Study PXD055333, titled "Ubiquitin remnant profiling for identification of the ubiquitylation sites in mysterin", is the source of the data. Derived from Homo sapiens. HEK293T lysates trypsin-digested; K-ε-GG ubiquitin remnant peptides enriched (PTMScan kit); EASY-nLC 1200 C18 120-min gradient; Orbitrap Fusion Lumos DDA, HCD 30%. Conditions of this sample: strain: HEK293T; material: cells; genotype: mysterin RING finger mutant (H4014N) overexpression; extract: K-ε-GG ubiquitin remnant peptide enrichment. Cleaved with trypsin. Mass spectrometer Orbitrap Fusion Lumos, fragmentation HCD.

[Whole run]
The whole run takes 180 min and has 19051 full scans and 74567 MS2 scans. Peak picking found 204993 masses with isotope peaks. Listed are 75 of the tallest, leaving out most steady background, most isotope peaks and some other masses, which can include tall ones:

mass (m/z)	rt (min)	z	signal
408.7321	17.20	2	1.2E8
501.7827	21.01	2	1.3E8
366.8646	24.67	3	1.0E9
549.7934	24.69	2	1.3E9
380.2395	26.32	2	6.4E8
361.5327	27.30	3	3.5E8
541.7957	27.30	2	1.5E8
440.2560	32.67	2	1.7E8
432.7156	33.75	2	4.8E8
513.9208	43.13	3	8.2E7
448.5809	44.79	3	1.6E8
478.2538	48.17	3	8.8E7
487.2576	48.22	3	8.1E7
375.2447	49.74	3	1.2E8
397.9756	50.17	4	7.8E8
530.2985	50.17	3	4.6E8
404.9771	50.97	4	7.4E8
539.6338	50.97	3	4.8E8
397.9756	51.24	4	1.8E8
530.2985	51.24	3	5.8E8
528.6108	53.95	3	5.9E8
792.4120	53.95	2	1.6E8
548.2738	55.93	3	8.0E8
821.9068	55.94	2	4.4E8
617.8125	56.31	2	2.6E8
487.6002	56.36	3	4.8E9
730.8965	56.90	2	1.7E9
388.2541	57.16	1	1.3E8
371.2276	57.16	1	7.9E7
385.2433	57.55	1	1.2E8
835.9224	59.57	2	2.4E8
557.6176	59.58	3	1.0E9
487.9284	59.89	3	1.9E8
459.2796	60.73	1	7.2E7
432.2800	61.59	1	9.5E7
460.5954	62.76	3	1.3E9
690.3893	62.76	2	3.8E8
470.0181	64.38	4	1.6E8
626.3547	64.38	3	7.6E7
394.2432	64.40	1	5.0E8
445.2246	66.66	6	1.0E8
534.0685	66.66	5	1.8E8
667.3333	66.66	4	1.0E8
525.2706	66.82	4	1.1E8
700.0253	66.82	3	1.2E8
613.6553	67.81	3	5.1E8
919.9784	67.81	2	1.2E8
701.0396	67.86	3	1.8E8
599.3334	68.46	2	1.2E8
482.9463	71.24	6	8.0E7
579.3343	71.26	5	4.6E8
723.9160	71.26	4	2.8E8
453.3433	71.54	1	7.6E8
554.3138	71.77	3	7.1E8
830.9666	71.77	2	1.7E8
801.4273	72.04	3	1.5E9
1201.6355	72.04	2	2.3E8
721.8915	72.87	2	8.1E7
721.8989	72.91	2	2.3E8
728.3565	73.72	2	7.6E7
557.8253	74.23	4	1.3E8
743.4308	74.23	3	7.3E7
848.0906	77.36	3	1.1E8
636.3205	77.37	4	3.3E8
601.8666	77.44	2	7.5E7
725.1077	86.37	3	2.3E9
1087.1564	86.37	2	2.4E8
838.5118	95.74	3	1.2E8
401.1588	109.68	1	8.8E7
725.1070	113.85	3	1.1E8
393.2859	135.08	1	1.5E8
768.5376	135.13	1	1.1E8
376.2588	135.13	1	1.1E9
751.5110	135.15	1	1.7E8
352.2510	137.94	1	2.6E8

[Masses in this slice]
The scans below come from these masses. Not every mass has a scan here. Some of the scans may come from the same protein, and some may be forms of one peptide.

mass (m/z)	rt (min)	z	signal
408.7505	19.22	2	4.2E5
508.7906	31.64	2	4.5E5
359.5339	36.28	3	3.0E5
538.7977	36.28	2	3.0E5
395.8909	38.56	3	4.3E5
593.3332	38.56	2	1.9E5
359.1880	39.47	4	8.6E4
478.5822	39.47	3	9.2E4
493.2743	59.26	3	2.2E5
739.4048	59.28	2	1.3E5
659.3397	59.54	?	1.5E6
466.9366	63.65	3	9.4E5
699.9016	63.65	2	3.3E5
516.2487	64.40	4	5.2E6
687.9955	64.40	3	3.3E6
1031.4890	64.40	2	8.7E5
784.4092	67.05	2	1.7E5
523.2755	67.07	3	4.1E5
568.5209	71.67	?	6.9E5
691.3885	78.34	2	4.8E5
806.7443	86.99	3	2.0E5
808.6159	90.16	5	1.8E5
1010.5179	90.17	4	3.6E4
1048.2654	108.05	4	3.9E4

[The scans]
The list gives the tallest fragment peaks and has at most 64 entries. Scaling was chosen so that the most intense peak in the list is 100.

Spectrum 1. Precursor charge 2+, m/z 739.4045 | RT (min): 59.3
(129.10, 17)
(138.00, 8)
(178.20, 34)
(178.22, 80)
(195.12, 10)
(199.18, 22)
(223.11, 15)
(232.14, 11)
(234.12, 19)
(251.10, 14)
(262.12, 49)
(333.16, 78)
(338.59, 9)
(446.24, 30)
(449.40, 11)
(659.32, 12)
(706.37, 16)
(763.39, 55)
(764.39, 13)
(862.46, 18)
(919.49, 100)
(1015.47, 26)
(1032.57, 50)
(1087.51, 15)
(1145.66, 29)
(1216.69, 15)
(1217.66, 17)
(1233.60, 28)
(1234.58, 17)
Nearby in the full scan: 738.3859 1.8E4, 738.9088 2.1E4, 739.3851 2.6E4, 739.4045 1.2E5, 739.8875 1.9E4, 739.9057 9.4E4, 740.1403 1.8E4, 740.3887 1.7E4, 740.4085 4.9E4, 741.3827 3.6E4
Plausible peptides:
1. NFALLGVGTSK(+114.04)EK - 0.95
2. NFALLGVGTSKEK(+114.04) - 0.05
These differ only in where the modification sits.
Peak labels (best match): 129.10 y1-H2O | 234.12 a2 | 262.12 b2 | 333.16 b3 | 446.24 b4 | 706.37 y5 | 763.39 y6 | 862.46 y7 | 919.49 y8 | 1032.57 y9 | 1145.66 y10 | 1216.69 y11

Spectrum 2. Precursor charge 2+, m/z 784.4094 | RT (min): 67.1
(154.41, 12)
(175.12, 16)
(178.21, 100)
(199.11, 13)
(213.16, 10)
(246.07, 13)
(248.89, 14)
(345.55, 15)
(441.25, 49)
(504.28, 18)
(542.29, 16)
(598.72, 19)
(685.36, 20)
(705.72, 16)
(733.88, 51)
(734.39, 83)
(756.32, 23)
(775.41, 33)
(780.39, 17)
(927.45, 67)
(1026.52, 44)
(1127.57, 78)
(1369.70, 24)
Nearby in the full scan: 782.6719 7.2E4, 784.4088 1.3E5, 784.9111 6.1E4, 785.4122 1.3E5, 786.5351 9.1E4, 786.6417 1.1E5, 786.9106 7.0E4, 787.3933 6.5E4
Plausible peptides:
1. TPK(+114.04)TVFFESLER - 0.99
Peak labels: 175.12 y1 | 199.11 b2 | 441.25 b3 | 504.28 y4 | 542.29 b4 | 685.36 y10(2+) | 733.88 y11(2+) | 734.39 y11(2+) isotope | 775.41 precursor-H2O(2+) | 780.39 y6 | 927.45 y7 | 1026.52 y8 | 1127.57 y9 | 1369.70 y10

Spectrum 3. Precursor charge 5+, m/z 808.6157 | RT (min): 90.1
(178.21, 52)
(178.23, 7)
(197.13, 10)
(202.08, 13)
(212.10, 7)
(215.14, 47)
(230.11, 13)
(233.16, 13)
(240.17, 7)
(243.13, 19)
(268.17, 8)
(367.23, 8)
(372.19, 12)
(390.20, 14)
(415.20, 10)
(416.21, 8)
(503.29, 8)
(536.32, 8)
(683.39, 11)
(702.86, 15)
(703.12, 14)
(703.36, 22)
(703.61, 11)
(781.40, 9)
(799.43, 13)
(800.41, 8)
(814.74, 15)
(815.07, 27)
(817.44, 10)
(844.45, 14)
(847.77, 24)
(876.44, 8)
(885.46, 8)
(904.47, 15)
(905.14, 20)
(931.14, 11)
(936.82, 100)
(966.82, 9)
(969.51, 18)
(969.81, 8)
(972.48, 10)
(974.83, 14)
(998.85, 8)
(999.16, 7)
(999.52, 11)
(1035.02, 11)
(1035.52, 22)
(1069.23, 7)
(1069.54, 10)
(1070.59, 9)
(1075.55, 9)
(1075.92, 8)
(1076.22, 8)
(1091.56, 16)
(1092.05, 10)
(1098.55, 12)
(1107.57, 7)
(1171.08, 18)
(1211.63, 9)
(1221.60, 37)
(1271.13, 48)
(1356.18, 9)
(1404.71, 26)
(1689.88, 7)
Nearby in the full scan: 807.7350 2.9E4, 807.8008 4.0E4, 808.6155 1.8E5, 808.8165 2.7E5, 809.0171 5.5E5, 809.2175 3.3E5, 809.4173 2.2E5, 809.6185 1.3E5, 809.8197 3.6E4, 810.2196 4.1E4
Plausible peptides:
1. EIFISNITQANPGIVTC(+57.02)LENHPHK(+114.04)LETGQFLTFR - 0.99
Peak labels: 202.08 internal-SN | 212.10 internal-NP | 215.14 a2 | 230.11 internal-TQ | 243.13 b2 | 268.17 internal-PGI | 367.23 internal-PGIV | 372.19 b3-H2O | 390.20 b3 | 415.20 internal-TQAN | 416.21 internal-SNIT | 503.29 b4 | 536.32 y4 | 683.39 y5 | 799.43 b7-H2O | 800.41 b7-NH3 | 814.74 y19(3+) | 815.07 y19(3+) isotope | 817.44 b7 | 844.45 y13(2+) | 847.77 y20(3+) | 885.46 y21(3+) | 904.47 y22(3+) | 936.82 y23(3+) | 969.51 y8 | 974.83 y24(3+) | 1098.55 y9 | 1171.08 y18(2+) | 1211.63 y10 | 1221.60 y19(2+) | 1271.13 y20(2+) | 1356.18 y22(2+) | 1404.71 y23(2+)

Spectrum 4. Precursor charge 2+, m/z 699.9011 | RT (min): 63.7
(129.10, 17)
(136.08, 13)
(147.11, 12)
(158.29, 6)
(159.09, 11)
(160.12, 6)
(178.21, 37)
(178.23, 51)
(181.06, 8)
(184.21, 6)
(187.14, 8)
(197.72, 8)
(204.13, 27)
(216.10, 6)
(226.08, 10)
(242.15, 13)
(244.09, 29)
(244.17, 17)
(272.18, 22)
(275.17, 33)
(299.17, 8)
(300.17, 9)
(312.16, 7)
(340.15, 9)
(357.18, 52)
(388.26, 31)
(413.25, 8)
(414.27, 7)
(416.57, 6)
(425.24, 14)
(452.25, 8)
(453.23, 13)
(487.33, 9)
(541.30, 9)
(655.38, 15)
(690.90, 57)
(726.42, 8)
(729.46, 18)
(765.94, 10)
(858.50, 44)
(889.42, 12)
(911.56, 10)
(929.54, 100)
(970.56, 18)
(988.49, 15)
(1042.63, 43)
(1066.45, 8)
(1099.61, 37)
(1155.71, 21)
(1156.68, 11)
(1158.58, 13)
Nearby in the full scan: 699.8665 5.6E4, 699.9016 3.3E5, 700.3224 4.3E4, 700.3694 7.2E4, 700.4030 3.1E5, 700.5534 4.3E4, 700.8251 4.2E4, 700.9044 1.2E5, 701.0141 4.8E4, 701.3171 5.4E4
Plausible peptides:
1. QDLLAEK(+114.04)VLAGK - 0.99
Peak labels: 129.10 y1-H2O | 147.11 y1 | 204.13 y2 | 216.10 a2 | 226.08 b2-H2O | 242.15 internal-LAG | 244.09 b2 | 275.17 y3 | 340.15 b3-NH3 | 357.18 b3 | 388.26 y4 | 452.25 b4-H2O | 453.23 b4-NH3 | 487.33 y5 | 541.30 b5 | 690.90 precursor-H2O(2+) | 729.46 y6 | 858.50 y7 | 929.54 y8 | 1042.63 y9 | 1155.71 y10

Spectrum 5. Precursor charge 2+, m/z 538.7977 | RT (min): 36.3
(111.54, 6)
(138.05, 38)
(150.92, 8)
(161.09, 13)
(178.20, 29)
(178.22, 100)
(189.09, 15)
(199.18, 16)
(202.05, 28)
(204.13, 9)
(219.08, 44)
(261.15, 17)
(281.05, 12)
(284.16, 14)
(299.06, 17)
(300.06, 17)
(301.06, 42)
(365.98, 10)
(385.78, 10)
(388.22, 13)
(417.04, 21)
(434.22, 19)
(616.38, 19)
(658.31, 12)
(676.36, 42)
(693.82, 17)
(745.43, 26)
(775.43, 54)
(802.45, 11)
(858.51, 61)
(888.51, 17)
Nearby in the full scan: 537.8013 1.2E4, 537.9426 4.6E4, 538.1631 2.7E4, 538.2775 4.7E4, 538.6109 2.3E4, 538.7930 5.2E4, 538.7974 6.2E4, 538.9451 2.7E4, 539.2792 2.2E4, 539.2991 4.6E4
Plausible peptides:
1. STIVK(+114.04)QMR - 0.99
Peak labels: 161.09 a2 | 189.09 b2 | 284.16 b3-H2O | 388.22 y5(2+) | 434.22 y3 | 676.36 y4 | 775.43 y5 | 888.51 y6

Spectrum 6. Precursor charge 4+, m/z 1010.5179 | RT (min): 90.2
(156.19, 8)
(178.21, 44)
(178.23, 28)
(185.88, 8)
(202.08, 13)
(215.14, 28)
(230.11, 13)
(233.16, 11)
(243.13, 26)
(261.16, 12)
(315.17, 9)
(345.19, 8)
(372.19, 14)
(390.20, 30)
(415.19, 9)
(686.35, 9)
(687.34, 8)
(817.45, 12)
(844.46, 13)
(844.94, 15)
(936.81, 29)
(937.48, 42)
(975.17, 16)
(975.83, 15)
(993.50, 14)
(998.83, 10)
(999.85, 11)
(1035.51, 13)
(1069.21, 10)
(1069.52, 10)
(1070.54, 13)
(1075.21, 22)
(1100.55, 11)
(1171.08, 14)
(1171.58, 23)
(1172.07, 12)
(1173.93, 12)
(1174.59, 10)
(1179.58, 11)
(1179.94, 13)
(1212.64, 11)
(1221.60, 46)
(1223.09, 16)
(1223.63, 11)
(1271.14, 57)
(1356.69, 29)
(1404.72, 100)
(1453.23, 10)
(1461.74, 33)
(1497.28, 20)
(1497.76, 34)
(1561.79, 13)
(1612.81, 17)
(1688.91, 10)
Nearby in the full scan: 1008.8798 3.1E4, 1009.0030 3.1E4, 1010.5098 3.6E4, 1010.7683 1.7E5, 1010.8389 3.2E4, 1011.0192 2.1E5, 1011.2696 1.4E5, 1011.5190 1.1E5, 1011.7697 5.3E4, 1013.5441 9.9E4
The same neutral mass as scan 3, at another charge and at about the same time. Shared peaks include that scan's b3, b7, y13(2+), y18(2+), y19(2+), y20(2+), y23(2+) and y23(3+).
Plausible peptides:
1. EIFISNITQANPGIVTC(+57.02)LENHPHK(+114.04)LETGQFLTFR - 0.90
Peak labels: 202.08 internal-SN | 215.14 a2 | 230.11 internal-TQ | 233.16 internal-IF-CO | 243.13 b2 | 261.16 internal-IF | 372.19 b3-H2O | 390.20 b3 | 415.19 internal-TQAN | 686.35 b6-H2O | 687.34 b6-NH3 | 817.45 b7 | 844.46 y13(2+) | 936.81 y23(3+) | 1171.08 y18(2+) | 1171.58 y18(2+) isotope | 1221.60 y19(2+) | 1271.14 y20(2+) | 1404.72 y23(2+) | 1453.23 y24-NH3(2+) | 1461.74 y24(2+)

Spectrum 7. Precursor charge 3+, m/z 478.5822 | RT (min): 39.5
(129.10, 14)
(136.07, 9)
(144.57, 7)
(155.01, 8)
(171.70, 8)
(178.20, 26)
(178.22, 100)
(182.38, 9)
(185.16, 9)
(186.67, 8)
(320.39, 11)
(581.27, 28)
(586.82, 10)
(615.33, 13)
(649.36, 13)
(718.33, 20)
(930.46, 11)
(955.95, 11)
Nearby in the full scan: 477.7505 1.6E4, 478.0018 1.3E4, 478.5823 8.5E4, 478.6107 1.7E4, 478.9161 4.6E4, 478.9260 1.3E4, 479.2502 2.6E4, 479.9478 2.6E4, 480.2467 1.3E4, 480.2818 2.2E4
Plausible peptides:
1. FNK(+114.04)IVHSSMTR - 0.90
Peak labels: 581.27 y5 | 586.82 y9(2+) | 718.33 y6 | 930.46 y8

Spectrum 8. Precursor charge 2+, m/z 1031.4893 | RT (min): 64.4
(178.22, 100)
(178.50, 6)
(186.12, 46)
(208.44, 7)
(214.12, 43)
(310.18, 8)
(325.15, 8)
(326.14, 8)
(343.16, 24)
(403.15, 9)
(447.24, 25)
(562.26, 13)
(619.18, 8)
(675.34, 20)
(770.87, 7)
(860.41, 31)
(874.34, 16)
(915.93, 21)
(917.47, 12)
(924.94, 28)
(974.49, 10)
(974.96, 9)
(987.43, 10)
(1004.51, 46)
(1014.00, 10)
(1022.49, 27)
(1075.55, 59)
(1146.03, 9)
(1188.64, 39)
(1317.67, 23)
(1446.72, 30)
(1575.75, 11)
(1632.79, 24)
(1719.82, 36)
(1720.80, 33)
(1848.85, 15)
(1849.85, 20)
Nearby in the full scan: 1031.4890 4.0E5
Plausible peptides:
1. NVESGEEELASK(+114.04)LDHYK - 0.99
Peak labels: 186.12 a2 | 214.12 b2 | 310.18 y2 | 325.15 b3-H2O | 343.16 b3 | 403.15 internal-ESGE | 447.24 y3 | 562.26 y4 | 675.34 y5 | 860.41 y14(2+) | 874.34 b8 | 915.93 y15-H2O(2+) | 917.47 y6 | 924.94 y15(2+) | 987.43 b9 | 1004.51 y7 | 1022.49 precursor-H2O(2+) | 1075.55 y8 | 1188.64 y9 | 1317.67 y10 | 1446.72 y11 | 1575.75 y12 | 1632.79 y13 | 1719.82 y14 | 1848.85 y15 | 1849.85 y15 isotope

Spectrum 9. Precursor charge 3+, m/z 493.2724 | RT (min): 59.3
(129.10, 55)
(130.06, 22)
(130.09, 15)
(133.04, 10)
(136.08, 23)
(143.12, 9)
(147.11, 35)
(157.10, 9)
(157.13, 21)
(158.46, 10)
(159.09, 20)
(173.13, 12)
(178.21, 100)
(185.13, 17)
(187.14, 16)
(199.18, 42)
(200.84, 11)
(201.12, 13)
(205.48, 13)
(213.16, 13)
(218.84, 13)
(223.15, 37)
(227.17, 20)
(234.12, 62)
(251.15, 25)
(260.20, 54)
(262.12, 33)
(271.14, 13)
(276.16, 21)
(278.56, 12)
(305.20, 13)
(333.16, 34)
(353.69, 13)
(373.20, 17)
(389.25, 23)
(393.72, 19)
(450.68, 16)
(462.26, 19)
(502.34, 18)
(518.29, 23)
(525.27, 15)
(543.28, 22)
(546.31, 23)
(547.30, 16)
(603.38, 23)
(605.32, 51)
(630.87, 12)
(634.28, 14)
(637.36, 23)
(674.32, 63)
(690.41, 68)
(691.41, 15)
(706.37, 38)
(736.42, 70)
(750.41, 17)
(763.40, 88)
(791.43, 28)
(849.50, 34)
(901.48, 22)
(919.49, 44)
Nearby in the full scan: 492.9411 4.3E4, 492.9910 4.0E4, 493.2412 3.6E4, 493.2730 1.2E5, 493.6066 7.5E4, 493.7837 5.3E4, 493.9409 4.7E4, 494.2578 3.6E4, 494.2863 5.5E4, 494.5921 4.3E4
Same neutral mass as scan 1, in a different charge state and at about the same time. Shared peaks include that scan's b2, b3, y5, y6 and y8.
Plausible peptides:
1. NFALLGVGTSK(+114.04)EK - 0.99
Peak labels: 129.10 y1-H2O | 130.09 y1-NH3 | 147.11 y1 | 234.12 a2 | 262.12 b2 | 276.16 y2 | 333.16 b3 | 353.69 y5(2+) | 373.20 y6-H2O(2+) | 518.29 y3 | 605.32 y4 | 706.37 y5 | 763.40 y6 | 901.48 y8-H2O | 919.49 y8

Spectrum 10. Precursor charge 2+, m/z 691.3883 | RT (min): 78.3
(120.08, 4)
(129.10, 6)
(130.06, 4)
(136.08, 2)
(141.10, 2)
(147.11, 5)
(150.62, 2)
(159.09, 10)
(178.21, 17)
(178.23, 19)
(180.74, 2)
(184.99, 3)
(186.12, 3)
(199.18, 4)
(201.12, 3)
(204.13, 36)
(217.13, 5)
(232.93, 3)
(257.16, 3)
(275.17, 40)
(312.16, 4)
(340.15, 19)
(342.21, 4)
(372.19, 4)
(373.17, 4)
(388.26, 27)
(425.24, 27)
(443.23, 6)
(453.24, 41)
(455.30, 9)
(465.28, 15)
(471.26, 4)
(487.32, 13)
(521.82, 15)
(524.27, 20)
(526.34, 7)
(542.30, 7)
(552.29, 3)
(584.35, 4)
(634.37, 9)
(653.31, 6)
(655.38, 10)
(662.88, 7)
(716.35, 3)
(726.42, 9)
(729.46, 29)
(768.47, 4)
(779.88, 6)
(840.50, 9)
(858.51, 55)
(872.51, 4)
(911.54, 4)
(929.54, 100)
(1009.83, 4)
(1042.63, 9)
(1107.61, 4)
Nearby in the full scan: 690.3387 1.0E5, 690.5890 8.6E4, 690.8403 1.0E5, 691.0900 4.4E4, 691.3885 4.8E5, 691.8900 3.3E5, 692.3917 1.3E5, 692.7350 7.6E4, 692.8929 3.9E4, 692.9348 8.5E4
Relative to scan 4, the neutral mass is about 17.03 Da lighter. The peaks in common include that scan's y2, y3, y4, y5, y6, y7, y8 and y9. Shifted by that mass: that scan's b3 to 340.15, b5 to 524.27.
Plausible peptides:
1. (-17.03)-QDLLAEK(+114.04)VLAGK - 0.99
Peak labels: 129.10 y1-H2O | 147.11 y1 | 186.12 y2-H2O | 204.13 y2 | 257.16 y3-H2O | 275.17 y3 | 312.16 a3 | 340.15 b3 | 342.21 internal-K(+114.04)V | 372.19 internal-EK(+114.04) | 388.26 y4 | 425.24 a4 | 443.23 internal-AEK(+114.04) | 453.24 b4 | 455.30 internal-K(+114.04)VL | 465.28 y8(2+) | 471.26 internal-EK(+114.04)V | 487.32 y5 | 521.82 y9(2+) | 524.27 b5 | 526.34 internal-K(+114.04)VLA | 542.30 internal-AEK(+114.04)V | 653.31 b6 | 729.46 y6 | 840.50 y7-H2O | 858.51 y7 | 929.54 y8 | 1042.63 y9 | 1107.61 b9

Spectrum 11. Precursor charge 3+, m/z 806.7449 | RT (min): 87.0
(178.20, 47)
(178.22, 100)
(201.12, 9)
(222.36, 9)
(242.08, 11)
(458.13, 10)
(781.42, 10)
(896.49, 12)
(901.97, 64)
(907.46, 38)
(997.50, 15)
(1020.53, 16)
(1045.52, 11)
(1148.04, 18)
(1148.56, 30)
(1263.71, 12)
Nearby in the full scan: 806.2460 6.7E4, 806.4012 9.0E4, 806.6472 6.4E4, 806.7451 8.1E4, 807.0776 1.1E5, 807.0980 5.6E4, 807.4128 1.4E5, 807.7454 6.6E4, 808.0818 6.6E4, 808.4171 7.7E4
Plausible peptides:
1. VTQDATPGSALDK(+114.04)ITASLC(+57.02)DLK - 0.90
Peak labels: 201.12 b2 | 781.42 y13(2+) | 901.97 y16(2+) | 907.46 y8 | 1020.53 y9 | 1045.52 y19(2+)

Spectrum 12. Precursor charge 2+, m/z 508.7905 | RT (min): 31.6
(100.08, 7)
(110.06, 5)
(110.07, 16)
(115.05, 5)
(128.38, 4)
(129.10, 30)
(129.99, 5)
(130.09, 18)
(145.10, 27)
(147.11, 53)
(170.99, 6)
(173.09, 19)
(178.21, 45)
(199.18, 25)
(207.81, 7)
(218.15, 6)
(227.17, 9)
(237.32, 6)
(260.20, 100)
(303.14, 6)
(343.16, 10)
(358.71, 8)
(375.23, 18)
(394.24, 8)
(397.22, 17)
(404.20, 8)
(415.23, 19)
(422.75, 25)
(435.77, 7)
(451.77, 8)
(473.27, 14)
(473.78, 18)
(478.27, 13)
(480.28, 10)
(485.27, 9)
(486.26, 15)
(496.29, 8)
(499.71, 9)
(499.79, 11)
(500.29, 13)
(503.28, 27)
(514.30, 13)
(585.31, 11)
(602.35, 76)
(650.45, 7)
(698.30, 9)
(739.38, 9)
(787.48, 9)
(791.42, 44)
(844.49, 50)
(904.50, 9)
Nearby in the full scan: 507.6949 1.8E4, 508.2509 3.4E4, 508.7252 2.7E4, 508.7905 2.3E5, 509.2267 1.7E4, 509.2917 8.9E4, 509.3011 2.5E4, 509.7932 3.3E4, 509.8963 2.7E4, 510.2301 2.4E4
Plausible peptides:
1. ATK(+114.04)VQDIK - 0.99
Peak labels: 129.10 y1-H2O | 130.09 y1-NH3 | 145.10 a2 | 147.11 y1 | 173.09 b2 | 260.20 y2 | 343.16 internal-VQD | 375.23 y3 | 397.22 b3-H2O | 415.23 b3 | 422.75 y6(2+) | 473.27 y7(2+) | 485.27 y4-H2O | 486.26 y4-NH3 | 496.29 b4-H2O | 499.79 precursor-H2O(2+) | 500.29 precursor-H2O(2+) isotope | 503.28 y4 | 514.30 b4 | 602.35 y5 | 739.38 b6-H2O | 844.49 y6

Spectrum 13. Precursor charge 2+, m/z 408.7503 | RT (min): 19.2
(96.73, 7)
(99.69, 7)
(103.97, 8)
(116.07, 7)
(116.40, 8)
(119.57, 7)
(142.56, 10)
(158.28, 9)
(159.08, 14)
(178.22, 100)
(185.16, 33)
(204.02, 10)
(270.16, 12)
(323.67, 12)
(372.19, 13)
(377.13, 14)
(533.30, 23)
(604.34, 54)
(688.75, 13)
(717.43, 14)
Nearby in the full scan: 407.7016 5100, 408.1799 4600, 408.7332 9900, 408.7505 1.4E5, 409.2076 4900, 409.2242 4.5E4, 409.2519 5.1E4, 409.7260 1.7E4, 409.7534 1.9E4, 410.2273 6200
Plausible peptides:
1. VLAGKSK(+114.04) - 0.50
2. VLAGK(+114.04)SK - 0.30
These differ only in where the modification sits.
Peak labels (best match): 185.16 a2 | 270.16 b6-NH3(2+) | 533.30 y4 | 604.34 y5 | 717.43 y6

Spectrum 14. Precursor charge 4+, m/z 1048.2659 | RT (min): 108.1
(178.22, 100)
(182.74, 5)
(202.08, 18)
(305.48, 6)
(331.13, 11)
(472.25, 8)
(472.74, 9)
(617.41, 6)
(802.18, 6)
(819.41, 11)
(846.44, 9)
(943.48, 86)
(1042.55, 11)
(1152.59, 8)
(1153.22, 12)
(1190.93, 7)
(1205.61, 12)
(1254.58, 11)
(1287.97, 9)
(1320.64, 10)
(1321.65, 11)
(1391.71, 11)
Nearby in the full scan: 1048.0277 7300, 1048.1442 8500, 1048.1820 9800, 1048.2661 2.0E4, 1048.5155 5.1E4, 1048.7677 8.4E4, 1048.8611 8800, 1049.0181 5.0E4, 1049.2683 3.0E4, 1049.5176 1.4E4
Plausible peptides:
1. SNEYQLIDC(+57.02)AQYFLDKIDVIK(+114.04)QADYVPSDQDLLR - 0.35
2. SNEYQLIDC(+57.02)AQYFLDK(+114.04)IDVIKQADYVPSDQDLLR - 0.25
These differ only in where the modification sits.
Peak labels (best match): 202.08 b2 | 331.13 b3 | 472.25 y8(2+) | 846.44 y7 | 943.48 y8 | 1042.55 y9 | 1152.59 y28(3+) | 1205.61 y10 | 1320.64 y11 | 1321.65 y11 isotope

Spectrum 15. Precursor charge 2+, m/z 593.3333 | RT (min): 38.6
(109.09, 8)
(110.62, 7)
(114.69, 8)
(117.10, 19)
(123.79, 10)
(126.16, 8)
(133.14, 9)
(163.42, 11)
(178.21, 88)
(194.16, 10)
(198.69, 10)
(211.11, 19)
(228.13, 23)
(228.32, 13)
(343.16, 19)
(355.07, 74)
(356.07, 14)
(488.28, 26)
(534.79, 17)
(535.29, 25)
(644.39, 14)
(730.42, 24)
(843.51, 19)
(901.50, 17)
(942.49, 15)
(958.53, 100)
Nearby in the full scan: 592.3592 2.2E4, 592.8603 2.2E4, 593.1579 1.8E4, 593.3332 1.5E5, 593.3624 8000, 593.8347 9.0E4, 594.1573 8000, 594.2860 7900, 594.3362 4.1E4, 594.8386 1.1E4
Plausible peptides:
1. VQDIK(+114.04)NNLK - 0.95
Peak labels: 211.11 b2-NH3 | 228.13 b2 | 343.16 b3 | 488.28 y4 | 535.29 y8-NH3(2+) | 730.42 y5 | 843.51 y6 | 958.53 y7

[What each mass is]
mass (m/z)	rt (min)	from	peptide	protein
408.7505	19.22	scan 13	VLAGKSK(+114.04) (only a guess)	GNAS (or a close relative), if the peptide is right
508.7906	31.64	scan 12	ATK(+114.04)VQDIK	GNAS
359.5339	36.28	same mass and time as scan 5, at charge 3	STIVK(+114.04)QMR	GNAS (or a close relative)
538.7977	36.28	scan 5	STIVK(+114.04)QMR	GNAS (or a close relative)
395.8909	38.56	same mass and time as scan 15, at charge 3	VQDIK(+114.04)NNLK	GNAS
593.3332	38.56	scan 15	VQDIK(+114.04)NNLK	GNAS
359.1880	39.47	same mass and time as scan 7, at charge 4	FNK(+114.04)IVHSSMTR	PGAM5
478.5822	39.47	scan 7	FNK(+114.04)IVHSSMTR	PGAM5
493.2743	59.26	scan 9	NFALLGVGTSK(+114.04)EK	UBA6
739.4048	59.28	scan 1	NFALLGVGTSK(+114.04)EK (site uncertain)	UBA6
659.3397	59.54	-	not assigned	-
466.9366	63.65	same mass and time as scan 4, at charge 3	QDLLAEK(+114.04)VLAGK	GNAS
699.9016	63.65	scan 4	QDLLAEK(+114.04)VLAGK	GNAS
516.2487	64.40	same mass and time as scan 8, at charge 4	NVESGEEELASK(+114.04)LDHYK	PGAM5
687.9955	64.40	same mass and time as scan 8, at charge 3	NVESGEEELASK(+114.04)LDHYK	PGAM5
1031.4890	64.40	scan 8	NVESGEEELASK(+114.04)LDHYK	PGAM5
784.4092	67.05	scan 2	TPK(+114.04)TVFFESLER	UBA6
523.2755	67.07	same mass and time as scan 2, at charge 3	TPK(+114.04)TVFFESLER	UBA6
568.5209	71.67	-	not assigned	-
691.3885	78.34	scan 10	(-17.03)-QDLLAEK(+114.04)VLAGK	GNAS
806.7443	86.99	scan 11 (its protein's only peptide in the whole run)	VTQDATPGSALDK(+114.04)ITASLC(+57.02)DLK	HMGCS1 (rests on one peptide)
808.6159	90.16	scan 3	EIFISNITQANPGIVTC(+57.02)LENHPHK(+114.04)LETGQFLTFR	UBA6
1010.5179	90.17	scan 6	EIFISNITQANPGIVTC(+57.02)LENHPHK(+114.04)LETGQFLTFR	UBA6
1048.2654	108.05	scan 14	SNEYQLIDC(+57.02)AQYFLDKIDVIK(+114.04)QADYVPSDQDLLR (only a guess)	GNAS, if the peptide is right

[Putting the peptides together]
- Scans 1, 2, 3, 6 and 9: 3 peptides of Ubiquitin-like modifier-activating enzyme 6 (UBA6, A0AVT1). These scans cover residues 215-248, 293-304 and 478-490 of its 1052 residues.
- Scans 4, 5, 10, 12 and 15: 4 peptides of Guanine nucleotide-binding protein G(s) subunit alpha isoforms short (GNAS, P63092). These scans cover residues 54-61, 89-100 and 294-305 of its 394 residues. 1 of the peptides could also come from a close relative. Scans 13 and 14 may belong here too.
- Scans 7 and 8: 2 peptides of Serine/threonine-protein phosphatase PGAM5, mitochondrial (PGAM5, Q96HS1). These scans cover residues 77-93 and 142-152 of its 289 residues.